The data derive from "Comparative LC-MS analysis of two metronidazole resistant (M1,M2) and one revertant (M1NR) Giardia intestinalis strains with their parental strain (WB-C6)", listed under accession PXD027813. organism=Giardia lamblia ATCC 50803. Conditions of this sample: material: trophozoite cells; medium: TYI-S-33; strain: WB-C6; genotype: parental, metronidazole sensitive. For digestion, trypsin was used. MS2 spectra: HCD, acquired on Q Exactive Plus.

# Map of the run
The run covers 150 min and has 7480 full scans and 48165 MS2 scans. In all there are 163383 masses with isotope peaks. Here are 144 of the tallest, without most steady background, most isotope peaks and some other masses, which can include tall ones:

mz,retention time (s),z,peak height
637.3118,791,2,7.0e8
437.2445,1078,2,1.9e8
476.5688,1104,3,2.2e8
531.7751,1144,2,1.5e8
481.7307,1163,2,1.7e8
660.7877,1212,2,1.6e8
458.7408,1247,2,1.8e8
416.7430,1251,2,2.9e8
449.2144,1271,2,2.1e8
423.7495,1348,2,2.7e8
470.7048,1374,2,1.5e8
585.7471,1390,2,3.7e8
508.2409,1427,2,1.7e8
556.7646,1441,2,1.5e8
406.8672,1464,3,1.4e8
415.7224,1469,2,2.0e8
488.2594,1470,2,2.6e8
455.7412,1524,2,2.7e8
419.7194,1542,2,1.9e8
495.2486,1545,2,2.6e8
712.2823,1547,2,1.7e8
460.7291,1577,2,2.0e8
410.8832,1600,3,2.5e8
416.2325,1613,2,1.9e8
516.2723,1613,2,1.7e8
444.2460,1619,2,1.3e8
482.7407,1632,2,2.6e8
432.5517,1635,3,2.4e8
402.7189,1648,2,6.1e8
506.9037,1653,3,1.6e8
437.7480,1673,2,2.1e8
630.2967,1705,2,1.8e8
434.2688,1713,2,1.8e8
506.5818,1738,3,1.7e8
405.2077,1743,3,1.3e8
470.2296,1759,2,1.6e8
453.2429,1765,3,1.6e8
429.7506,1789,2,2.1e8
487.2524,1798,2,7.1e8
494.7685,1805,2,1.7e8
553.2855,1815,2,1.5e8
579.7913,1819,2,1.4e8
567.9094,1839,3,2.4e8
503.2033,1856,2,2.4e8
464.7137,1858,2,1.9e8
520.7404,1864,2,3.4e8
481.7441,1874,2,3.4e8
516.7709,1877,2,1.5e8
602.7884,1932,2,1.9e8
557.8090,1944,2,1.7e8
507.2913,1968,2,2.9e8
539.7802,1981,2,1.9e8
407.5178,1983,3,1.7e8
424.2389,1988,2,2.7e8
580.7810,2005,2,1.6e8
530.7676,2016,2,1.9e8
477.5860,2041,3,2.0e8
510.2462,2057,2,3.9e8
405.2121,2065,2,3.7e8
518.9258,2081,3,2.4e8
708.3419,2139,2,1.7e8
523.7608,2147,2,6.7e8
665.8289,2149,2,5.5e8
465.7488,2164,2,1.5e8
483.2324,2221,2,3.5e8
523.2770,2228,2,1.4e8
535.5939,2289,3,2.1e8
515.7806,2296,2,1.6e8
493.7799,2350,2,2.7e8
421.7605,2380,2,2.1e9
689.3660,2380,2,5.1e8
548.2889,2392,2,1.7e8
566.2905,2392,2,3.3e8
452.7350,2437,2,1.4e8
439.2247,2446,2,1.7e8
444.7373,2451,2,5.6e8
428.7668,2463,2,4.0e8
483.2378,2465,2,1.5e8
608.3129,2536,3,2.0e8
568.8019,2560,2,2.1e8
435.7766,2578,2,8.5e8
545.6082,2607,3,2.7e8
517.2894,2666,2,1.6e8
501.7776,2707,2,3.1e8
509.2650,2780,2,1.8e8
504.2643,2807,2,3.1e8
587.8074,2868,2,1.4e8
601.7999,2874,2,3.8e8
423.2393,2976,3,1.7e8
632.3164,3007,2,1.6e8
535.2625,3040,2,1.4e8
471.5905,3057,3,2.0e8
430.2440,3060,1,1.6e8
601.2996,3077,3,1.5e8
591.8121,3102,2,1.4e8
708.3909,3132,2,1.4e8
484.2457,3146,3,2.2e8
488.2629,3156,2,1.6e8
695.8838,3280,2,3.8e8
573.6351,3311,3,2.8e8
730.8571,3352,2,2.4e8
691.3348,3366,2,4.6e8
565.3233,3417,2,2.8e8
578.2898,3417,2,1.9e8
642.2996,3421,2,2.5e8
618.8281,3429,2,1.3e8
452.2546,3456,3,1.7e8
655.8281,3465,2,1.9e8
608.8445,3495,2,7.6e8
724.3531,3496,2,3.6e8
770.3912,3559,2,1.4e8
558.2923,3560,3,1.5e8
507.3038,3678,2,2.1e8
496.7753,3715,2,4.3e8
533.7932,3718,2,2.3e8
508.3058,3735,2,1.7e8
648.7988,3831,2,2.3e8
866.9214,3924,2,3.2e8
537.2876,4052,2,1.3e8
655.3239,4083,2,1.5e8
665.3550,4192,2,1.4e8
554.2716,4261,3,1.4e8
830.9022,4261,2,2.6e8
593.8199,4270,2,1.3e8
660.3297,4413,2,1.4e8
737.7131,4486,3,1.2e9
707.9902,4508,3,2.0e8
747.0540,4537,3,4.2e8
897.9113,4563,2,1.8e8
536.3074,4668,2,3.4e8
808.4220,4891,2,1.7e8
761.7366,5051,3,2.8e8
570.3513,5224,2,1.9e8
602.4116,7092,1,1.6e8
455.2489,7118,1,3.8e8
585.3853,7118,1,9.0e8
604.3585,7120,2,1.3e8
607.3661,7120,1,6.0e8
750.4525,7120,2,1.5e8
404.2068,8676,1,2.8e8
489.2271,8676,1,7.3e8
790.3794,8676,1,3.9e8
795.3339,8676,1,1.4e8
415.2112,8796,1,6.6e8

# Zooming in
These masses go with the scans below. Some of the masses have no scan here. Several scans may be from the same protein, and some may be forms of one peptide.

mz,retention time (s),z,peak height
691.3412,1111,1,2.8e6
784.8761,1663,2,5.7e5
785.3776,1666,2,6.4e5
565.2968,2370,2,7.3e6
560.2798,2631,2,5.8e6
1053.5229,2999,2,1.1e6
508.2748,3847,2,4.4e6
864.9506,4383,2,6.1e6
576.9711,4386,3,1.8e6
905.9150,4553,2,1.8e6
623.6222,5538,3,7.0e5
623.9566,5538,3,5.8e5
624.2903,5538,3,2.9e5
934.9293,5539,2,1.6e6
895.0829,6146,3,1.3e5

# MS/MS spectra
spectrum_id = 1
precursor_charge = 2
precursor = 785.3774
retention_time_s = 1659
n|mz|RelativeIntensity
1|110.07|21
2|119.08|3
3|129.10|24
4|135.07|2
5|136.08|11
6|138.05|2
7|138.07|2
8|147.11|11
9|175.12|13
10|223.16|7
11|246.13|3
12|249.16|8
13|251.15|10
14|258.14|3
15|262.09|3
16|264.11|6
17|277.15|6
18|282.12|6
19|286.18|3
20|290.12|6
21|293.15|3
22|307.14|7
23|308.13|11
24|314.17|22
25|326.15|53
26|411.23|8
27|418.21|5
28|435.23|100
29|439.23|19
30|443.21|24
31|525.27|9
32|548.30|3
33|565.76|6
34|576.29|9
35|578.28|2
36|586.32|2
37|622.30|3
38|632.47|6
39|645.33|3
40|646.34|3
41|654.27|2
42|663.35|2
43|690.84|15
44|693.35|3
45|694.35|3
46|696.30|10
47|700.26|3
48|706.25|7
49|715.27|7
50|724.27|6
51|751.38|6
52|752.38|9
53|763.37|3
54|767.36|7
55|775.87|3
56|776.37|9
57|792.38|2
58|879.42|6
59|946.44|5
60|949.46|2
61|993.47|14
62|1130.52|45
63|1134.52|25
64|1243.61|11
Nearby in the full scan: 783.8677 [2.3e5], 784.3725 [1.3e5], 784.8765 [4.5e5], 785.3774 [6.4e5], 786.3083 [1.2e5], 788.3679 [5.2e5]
Interpreted peaks:
175.12,y1+
435.23,y3+
663.35,y5+
792.38,y6+
879.42,y7+
993.47,y8+
1130.52,y9+
565.76,y9++
1243.61,y10+
690.84,y11++
326.15,b3+
439.23,b4+
576.29,b5+
1134.52,b10+
418.21,y3-NH3+
645.33,y5-H2O+
308.13,b3-H2O+
411.23,a4+
548.30,a5+
775.87,precursor-H2O++
776.37,precursor-NH3++
223.16,int(HI-CO)
251.15,int(HI)
110.07,imm H
136.08,imm Y
646.34,y5-H2O+ 13C
Candidates:
#1 STHIHNSELDPYR via the M+1 peak, probability 0.99
Protein: Uncharacterized protein (GL50803_0017249, A8BAF5)

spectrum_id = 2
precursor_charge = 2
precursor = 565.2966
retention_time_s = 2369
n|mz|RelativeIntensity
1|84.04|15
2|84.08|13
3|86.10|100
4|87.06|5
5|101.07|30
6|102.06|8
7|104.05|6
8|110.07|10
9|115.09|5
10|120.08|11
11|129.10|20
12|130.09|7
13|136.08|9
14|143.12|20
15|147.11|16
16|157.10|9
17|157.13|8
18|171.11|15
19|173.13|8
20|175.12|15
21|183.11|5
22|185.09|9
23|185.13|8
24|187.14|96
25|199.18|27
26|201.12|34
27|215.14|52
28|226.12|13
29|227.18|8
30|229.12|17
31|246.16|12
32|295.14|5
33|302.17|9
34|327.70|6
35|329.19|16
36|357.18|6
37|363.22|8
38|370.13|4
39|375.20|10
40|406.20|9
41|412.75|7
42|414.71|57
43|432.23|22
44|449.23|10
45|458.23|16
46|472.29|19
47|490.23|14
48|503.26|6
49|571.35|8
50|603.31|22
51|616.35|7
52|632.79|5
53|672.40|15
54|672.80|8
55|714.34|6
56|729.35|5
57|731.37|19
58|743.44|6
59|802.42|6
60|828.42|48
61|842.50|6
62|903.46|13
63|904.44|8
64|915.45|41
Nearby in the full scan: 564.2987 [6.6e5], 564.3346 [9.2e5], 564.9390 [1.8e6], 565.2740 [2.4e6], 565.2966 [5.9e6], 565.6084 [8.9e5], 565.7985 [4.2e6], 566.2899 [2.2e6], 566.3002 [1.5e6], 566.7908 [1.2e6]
Interpreted peaks:
175.12,y1+
246.16,y2+
375.20,y3+
490.23,y4+
603.31,y5+
731.37,y6+
828.42,y7+
414.71,y7++
915.45,y8+
458.23,y8++
215.14,b2+
302.17,b3+
714.34,y6-NH3+
406.20,y7-NH3++
449.23,y8-H2O++
187.14,a2+
157.10,int(SP-CO)
173.13,int(LS-CO)
183.11,int(LS-H2O)
185.09,int(SP)
201.12,int(LS)
226.12,int(PQ)
229.12,int(LD)
84.04,imm E-H2O
86.10,imm L/I
101.07,imm Q
102.06,imm E
Candidates:
#1 TLSPQLDEAR, probability 0.99
Protein: Uncharacterized protein (GL50803_0017249, A8BAF5)

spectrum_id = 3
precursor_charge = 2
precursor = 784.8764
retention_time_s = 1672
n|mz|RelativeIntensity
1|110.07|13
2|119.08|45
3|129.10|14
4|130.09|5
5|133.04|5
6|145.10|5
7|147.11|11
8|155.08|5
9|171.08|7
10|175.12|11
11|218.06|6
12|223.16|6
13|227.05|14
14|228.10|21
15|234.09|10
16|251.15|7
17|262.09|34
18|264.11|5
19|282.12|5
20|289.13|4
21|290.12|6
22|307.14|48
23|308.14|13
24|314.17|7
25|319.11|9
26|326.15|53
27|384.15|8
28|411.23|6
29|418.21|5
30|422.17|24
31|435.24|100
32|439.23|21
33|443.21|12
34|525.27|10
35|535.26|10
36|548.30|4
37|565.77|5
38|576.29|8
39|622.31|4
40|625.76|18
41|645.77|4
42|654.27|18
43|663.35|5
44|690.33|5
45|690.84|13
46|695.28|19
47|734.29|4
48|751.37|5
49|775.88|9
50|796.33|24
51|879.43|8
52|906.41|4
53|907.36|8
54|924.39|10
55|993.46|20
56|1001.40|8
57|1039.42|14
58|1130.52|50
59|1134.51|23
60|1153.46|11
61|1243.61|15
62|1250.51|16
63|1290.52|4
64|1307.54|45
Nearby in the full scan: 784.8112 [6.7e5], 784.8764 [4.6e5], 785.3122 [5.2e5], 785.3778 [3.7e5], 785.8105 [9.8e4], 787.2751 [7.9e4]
Interpreted peaks:
175.12,y1+
435.24,y3+
663.35,y5+
879.43,y7+
993.46,y8+
1130.52,y9+
565.77,y9++
1243.61,y10+
622.31,y10++
690.84,y11++
326.15,b3+
439.23,b4+
576.29,b5+
690.33,b6+
906.41,b8+
1134.51,b10+
418.21,y3-NH3+
171.08,b2-H2O+
308.14,b3-H2O+
411.23,a4+
548.30,a5+
775.88,precursor-H2O++
223.16,int(HI-CO)
251.15,int(HI)
110.07,imm H
Candidates:
#1 STHIHNSELDPYR, probability 0.99
Protein: Uncharacterized protein (GL50803_0017249, A8BAF5)
Another precursor seems to contribute: TC(cam)GPNDQTC(cam)LDC(cam)K (2+, m/z 784.81): y1+ 147.11, b2+ 262.09, y2+ 307.14, b3+ 319.11, y3+ 422.17, y4+ 535.26, y5+ 695.28, y6+ 796.33, y7+ 924.39, y8+ 1039.42, y9+ 1153.46, y10+ 1250.51, y11+ 1307.54

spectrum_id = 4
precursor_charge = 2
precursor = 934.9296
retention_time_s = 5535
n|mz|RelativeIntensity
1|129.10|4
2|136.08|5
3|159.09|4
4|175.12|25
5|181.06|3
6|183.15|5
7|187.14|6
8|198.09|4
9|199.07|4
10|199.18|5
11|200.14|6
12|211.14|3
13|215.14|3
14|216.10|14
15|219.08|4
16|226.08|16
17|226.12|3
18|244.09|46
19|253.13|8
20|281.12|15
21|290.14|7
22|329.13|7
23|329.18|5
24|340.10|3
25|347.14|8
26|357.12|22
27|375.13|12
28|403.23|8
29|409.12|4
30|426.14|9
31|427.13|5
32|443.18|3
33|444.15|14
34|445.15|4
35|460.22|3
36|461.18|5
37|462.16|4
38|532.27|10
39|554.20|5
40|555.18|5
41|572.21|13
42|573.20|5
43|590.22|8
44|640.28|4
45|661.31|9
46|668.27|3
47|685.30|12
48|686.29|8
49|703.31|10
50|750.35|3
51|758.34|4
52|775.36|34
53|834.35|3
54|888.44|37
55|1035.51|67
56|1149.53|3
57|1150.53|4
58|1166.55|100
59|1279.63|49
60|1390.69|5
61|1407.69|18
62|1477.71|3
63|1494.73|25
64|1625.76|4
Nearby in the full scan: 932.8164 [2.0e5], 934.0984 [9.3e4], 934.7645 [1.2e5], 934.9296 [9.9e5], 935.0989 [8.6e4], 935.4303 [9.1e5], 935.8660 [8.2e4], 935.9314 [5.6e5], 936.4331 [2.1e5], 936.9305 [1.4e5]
Interpreted peaks:
175.12,y1+
290.14,y2+
403.23,y3+
532.27,y4+
661.31,y5+
775.36,y6+
888.44,y7+
1035.51,y8+
1166.55,y9+
1279.63,y10+
1407.69,y11+
1494.73,y12+
1625.76,y13+
244.09,b2+
375.13,b3+
462.16,b4+
590.22,b5+
703.31,b6+
834.35,b7+
758.34,y6-NH3+
1149.53,y9-NH3+
226.08,b2-H2O+
357.12,b3-H2O+
444.15,b4-H2O+
572.21,b5-H2O+
573.20,b5-NH3+
685.30,b6-H2O+
686.29,b6-NH3+
216.10,a2+
347.14,a3+
219.08,int(MS)
329.18,int(SQI)
460.22,int(MSQI)
461.18,int(NMSQ)
1150.53,y9-NH3+ 13C
Candidates:
#1 ENMSQIMFLNEELDR, probability 0.99
Protein: Uncharacterized protein (GL50803_0017249, A8BAF5)

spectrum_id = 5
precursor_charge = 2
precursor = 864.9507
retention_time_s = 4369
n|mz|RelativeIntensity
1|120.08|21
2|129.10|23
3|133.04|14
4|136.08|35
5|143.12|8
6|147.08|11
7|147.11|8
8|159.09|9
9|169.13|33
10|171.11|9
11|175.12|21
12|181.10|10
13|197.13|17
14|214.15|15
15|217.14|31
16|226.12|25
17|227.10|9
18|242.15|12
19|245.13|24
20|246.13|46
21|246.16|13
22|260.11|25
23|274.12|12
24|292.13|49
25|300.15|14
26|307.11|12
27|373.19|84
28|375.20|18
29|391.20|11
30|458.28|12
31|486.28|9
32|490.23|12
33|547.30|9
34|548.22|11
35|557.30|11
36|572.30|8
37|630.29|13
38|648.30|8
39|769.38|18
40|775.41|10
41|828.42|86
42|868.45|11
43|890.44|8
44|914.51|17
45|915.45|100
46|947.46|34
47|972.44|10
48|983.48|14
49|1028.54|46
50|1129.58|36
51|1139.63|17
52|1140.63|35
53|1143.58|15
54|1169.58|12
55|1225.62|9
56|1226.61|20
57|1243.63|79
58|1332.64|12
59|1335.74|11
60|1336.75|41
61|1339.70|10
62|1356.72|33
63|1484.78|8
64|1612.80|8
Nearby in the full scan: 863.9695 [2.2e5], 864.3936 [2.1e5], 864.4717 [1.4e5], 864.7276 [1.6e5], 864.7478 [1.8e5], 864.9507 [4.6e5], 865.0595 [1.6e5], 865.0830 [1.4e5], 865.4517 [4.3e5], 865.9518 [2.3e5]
Against scan 2, this peptide measures about 599.31 Da heavier. Recurring here: scan 2's y1+, y2+, y3+, y4+, y7+ and y8+.
Interpreted peaks:
175.12,y1+
246.16,y2+
375.20,y3+
490.23,y4+
828.42,y7+
915.45,y8+
1028.54,y9+
1129.58,y10+
1243.63,y11+
1356.72,y12+
1484.78,y13+
245.13,b2+
373.19,b3+
1225.62,y11-H2O+
1226.61,y11-NH3+
1339.70,y12-NH3+
217.14,a2+
214.15,int(QI-CO)
226.12,int(PQ)
242.15,int(QI)
260.11,int(MQ)
Candidates:
#1 IMQINTLSPQLDEAR, probability 0.99
Protein: Uncharacterized protein (GL50803_0017249, A8BAF5)

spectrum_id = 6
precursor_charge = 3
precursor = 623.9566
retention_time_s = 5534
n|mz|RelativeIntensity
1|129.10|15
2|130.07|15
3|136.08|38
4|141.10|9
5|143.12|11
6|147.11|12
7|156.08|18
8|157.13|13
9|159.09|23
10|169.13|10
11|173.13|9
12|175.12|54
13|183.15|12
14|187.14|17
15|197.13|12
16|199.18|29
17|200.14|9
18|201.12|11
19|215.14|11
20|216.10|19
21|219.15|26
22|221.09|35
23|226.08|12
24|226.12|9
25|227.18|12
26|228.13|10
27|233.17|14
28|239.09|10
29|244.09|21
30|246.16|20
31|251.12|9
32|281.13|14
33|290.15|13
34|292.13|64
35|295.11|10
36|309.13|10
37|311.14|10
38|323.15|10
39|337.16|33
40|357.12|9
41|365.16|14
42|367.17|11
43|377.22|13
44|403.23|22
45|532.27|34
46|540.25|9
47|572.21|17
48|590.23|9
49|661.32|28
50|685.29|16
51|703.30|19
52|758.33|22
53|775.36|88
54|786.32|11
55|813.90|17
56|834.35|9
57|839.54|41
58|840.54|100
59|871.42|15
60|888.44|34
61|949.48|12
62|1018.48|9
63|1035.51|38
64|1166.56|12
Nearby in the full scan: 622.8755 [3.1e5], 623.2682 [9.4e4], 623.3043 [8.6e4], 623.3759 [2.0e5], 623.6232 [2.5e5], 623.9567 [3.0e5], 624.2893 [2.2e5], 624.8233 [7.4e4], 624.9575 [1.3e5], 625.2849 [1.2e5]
Interpreted peaks:
175.12,y1+
290.15,y2+
403.23,y3+
532.27,y4+
661.32,y5+
775.36,y6+
888.44,y7+
1035.51,y8+
1166.56,y9+
244.09,b2+
590.23,b5+
703.30,b6+
834.35,b7+
758.33,y6-NH3+
871.42,y7-NH3+
1018.48,y8-NH3+
226.08,b2-H2O+
357.12,b3-H2O+
572.21,b5-H2O+
685.29,b6-H2O+
216.10,a2+
Candidates:
#1 ENMSQIMFLNEELDR via the M+1 peak, probability 0.99
Protein: Uncharacterized protein (GL50803_0017249, A8BAF5)

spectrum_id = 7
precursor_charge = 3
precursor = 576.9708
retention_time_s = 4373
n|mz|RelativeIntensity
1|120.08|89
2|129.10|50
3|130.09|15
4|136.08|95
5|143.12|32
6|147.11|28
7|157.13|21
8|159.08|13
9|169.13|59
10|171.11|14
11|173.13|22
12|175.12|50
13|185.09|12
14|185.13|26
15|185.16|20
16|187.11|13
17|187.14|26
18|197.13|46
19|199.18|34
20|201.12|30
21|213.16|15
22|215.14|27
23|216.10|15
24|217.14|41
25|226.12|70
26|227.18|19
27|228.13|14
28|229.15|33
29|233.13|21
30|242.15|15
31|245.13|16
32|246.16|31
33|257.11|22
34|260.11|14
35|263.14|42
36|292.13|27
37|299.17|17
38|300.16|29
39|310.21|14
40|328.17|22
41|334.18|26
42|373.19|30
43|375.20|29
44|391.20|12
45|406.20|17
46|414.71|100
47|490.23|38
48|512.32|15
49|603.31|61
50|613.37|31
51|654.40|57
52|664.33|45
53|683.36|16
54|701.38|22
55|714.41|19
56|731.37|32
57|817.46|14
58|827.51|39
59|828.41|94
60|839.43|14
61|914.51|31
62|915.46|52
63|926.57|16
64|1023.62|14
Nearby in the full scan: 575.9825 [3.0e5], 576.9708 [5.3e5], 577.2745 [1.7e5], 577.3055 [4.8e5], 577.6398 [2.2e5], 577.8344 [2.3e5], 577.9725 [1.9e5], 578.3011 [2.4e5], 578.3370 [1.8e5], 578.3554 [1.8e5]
Same neutral mass as scan 5, at another charge and at about the same time. The peaks in common include scan 5's b2+, b3+, y1+, y2+, y3+, y4+ and y8+.
Interpreted peaks:
175.12,y1+
246.16,y2+
375.20,y3+
490.23,y4+
603.31,y5+
731.37,y6+
414.71,y7++
915.46,y8+
245.13,b2+
373.19,b3+
406.20,y7-NH3++
683.36,b6-H2O+
217.14,a2+
Candidates:
#1 IMQINTLSPQLDEAR, probability 0.99
Protein: Uncharacterized protein (GL50803_0017249, A8BAF5)
Another precursor seems to contribute: MPVLTPLEVR (2+, m/z 577.83): b3+ 328.17, y5+ 613.37, y6+ 714.41, y8+ 926.57, y9+ 1023.62

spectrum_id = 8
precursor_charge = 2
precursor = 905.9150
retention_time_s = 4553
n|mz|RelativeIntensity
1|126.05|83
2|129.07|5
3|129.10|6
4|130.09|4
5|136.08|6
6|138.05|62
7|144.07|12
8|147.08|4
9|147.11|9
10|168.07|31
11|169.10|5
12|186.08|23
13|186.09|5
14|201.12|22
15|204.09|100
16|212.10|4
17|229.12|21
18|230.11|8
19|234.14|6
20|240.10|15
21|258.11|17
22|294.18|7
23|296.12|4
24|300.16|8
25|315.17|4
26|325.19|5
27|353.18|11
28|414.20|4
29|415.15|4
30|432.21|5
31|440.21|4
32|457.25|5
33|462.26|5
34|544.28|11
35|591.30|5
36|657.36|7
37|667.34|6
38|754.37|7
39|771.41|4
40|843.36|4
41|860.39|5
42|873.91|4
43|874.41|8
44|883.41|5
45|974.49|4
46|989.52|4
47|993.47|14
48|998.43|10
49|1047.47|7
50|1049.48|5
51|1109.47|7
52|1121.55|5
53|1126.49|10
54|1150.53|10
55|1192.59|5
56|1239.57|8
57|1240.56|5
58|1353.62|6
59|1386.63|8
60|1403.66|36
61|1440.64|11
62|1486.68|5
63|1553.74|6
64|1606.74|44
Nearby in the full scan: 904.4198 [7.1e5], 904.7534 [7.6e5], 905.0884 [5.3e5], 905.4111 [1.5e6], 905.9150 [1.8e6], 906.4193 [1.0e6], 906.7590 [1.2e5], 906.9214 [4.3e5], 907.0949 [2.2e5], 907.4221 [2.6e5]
Interpreted peaks:
147.11,y1+
234.14,y2+
462.26,y4+
591.30,y5+
754.37,y6+
883.41,y7+
998.43,y8+
1126.49,y9+
1239.57,y10+
1353.62,y11+
1440.64,y12+
1553.74,y13+
258.11,b2+
129.10,y1-H2O+
130.09,y1-NH3+
1109.47,y9-NH3+
240.10,b2-H2O+
353.18,b3-H2O+
440.21,b4-H2O+
667.34,b6-H2O+
230.11,a2+
315.17,int(LSN)
136.08,imm Y
Candidates:
#1 EQLSNLQDEYEDLSK, probability 0.90
Protein: Uncharacterized protein (GL50803_0017249, A8BAF5)

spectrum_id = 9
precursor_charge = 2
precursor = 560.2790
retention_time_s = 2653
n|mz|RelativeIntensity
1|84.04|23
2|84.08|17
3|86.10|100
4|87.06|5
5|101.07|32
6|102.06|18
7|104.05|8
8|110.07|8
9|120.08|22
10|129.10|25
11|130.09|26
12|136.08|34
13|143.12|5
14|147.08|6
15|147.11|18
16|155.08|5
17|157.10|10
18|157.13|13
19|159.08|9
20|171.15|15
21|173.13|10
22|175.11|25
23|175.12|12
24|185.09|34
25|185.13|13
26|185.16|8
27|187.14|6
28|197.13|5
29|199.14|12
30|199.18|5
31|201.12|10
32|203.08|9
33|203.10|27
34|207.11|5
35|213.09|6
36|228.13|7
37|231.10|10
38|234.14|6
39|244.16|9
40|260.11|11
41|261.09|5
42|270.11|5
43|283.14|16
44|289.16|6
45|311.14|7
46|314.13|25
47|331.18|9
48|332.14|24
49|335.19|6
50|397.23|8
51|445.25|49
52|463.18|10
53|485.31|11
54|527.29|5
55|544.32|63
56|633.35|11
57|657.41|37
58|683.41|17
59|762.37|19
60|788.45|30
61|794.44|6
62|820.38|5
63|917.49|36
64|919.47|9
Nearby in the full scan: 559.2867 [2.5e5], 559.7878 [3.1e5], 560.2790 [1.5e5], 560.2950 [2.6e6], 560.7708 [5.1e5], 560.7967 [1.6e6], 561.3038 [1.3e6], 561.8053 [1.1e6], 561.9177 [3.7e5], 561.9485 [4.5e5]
Interpreted peaks:
147.11,y1+
234.14,y2+
335.19,y3+
633.35,y6+
129.10,y1-H2O+
130.09,y1-NH3+
102.06,a1+
231.10,a2+
84.04,imm E-H2O
84.08,imm K-NH3
86.10,imm L/I
87.06,imm N
Candidates:
#1 EEDLNALTSK, probability 0.60
Protein: Uncharacterized protein (GL50803_0017249, A8BAF5), if the peptide is right

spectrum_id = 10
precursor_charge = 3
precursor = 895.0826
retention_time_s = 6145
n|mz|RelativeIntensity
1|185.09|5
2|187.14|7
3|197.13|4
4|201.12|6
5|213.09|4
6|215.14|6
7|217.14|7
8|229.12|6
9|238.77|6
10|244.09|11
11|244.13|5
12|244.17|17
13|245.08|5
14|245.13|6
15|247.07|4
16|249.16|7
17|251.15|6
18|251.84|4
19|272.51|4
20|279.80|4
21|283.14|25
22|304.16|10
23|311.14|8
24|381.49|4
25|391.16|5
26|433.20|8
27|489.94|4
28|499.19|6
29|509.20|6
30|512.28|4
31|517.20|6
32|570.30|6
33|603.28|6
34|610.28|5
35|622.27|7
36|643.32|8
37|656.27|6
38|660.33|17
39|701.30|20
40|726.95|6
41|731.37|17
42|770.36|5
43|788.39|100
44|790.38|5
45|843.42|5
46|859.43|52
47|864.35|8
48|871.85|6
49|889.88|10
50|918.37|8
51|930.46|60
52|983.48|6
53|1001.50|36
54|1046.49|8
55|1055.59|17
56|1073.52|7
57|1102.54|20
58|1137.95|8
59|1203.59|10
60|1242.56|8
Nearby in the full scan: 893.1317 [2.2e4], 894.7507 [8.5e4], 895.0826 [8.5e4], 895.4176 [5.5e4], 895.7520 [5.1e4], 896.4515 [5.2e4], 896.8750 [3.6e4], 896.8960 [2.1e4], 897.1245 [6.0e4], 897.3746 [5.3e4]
Interpreted peaks:
304.16,y2+
433.20,y3+
660.33,y5+
731.37,y6+
788.39,y7+
859.43,y8+
930.46,y9+
1001.50,y10+
1102.54,y11+
1203.59,y12+
311.14,b2+
701.30,b5+
864.35,b6+
983.48,y10-H2O+
918.37,b7-NH3+
283.14,a2+
187.14,int(TL-CO)
197.13,int(TL-H2O)
201.12,int(LS)
215.14,int(TL)
244.09,int(EN)
244.13,int(TAA)
391.16,int(FEN)
Candidates:
#1 YFENFYATLSNETTAAAGANLEER via the M+1 peak, probability 0.99
Protein: Uncharacterized protein (GL50803_0017249, A8BAF5)

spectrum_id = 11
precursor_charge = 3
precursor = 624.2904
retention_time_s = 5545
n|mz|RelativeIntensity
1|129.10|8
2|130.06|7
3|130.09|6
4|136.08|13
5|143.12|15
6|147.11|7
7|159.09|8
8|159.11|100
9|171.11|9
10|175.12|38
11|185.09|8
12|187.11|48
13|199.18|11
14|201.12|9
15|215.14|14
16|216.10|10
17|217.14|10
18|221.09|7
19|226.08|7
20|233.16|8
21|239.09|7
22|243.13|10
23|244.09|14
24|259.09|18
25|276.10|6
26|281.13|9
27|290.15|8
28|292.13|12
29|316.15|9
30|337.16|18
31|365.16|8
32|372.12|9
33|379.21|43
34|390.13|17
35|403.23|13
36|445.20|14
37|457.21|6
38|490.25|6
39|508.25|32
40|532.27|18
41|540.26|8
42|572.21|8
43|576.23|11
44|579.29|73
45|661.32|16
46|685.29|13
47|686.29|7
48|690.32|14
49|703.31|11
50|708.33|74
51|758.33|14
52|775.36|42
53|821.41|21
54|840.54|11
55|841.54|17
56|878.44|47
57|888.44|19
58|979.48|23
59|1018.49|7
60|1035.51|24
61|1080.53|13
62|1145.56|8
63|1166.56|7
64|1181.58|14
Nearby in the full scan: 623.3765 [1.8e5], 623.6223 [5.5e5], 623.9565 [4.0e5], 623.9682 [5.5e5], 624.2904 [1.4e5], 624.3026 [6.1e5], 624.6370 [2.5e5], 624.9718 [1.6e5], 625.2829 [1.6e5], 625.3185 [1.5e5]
Interpreted peaks:
175.12,y1+
290.15,y2+
403.23,y3+
532.27,y4+
661.32,y5+
775.36,y6+
888.44,y7+
1035.51,y8+
1166.56,y9+
244.09,b2+
703.31,b6+
758.33,y6-NH3+
1018.49,y8-NH3+
226.08,b2-H2O+
572.21,b5-H2O+
685.29,b6-H2O+
686.29,b6-NH3+
216.10,a2+
Candidates:
#1 ENMSQIMFLNEELDR via the M+2 peak, probability 0.99
Protein: Uncharacterized protein (GL50803_0017249, A8BAF5)

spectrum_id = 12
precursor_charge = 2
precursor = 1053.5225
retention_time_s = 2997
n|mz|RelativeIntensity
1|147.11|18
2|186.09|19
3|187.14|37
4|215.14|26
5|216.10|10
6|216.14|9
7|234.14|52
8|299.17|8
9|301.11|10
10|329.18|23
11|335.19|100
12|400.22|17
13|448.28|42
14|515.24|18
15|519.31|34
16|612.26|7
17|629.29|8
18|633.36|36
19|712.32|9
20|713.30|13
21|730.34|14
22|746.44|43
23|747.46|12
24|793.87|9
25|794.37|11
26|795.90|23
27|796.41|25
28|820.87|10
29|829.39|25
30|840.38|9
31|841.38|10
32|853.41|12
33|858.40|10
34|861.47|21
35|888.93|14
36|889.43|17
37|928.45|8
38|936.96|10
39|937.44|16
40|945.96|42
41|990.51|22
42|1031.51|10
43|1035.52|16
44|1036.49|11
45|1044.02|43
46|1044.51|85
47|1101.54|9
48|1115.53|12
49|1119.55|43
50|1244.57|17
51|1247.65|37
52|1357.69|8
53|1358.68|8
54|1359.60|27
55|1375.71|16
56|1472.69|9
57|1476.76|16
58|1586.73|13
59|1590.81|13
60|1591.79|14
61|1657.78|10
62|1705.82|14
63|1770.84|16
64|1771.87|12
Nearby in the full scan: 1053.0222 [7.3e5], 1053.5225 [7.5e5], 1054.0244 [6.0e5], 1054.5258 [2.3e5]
Interpreted peaks:
147.11,y1+
234.14,y2+
335.19,y3+
448.28,y4+
519.31,y5+
633.36,y6+
746.44,y7+
861.47,y8+
990.51,y9+
1119.55,y10+
1247.65,y11+
1375.71,y12+
1476.76,y13+
1590.81,y14+
795.90,y14++
1705.82,y15+
853.41,y15++
888.93,y16++
945.96,y17++
215.14,b2+
329.18,b3+
400.22,b4+
515.24,b5+
629.29,b6+
730.34,b7+
858.40,b8+
1115.53,b10+
1244.57,b11+
1359.60,b12+
1472.69,b13+
1586.73,b14+
793.87,b14++
1657.78,b15+
829.39,b15++
1770.84,b16+
216.14,y2-H2O+
1101.54,y10-H2O+
1357.69,y12-H2O+
1358.68,y12-NH3+
937.44,y17-NH3++
612.26,b6-NH3+
712.32,b7-H2O+
713.30,b7-NH3+
840.38,b8-H2O+
841.38,b8-NH3+
820.87,b15-NH3++
187.14,a2+
1044.02,precursor-H2O++
1044.51,precursor-NH3++
186.09,int(NA)
216.10,int(NT)
299.17,int(LNA)
301.11,int(NAD)
794.37,b14++ 13C
796.41,y14++ 13C
889.43,y16++ 13C
Candidates:
#1 TLNADNTQKEEDLNALTSK via the M+1 peak, probability 0.99
Protein: Uncharacterized protein (GL50803_0017249, A8BAF5)

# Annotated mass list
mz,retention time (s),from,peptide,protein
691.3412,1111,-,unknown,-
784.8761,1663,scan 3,STHIHNSELDPYR,Uncharacterized protein (A8BAF5)
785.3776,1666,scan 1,STHIHNSELDPYR via the M+1 peak,Uncharacterized protein (A8BAF5)
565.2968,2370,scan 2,TLSPQLDEAR,Uncharacterized protein (A8BAF5)
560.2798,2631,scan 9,EEDLNALTSK (uncertain),"Uncharacterized protein (A8BAF5), if the peptide is right"
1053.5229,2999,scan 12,TLNADNTQKEEDLNALTSK via the M+1 peak,Uncharacterized protein (A8BAF5)
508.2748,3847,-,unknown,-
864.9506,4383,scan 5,IMQINTLSPQLDEAR,Uncharacterized protein (A8BAF5)
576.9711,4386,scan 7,IMQINTLSPQLDEAR,Uncharacterized protein (A8BAF5)
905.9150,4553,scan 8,EQLSNLQDEYEDLSK,Uncharacterized protein (A8BAF5)
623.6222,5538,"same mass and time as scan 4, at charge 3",ENMSQIMFLNEELDR,Uncharacterized protein (A8BAF5)
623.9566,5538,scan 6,ENMSQIMFLNEELDR via the M+1 peak,Uncharacterized protein (A8BAF5)
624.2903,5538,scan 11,ENMSQIMFLNEELDR via the M+2 peak,Uncharacterized protein (A8BAF5)
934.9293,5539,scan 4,ENMSQIMFLNEELDR,Uncharacterized protein (A8BAF5)
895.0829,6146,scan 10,YFENFYATLSNETTAAAGANLEER via the M+1 peak,Uncharacterized protein (A8BAF5)

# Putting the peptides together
- Scans 1, 2, 3, 4, 5, 6, 7, 8, 10, 11 and 12: 7 peptides of Uncharacterized protein (GL50803_0017249, A8BAF5). These scans cover residues 507-521, 535-558, 561-579, 606-620, 633-647 and 662-674 of its 1675 residues. Scan 9 may belong here too.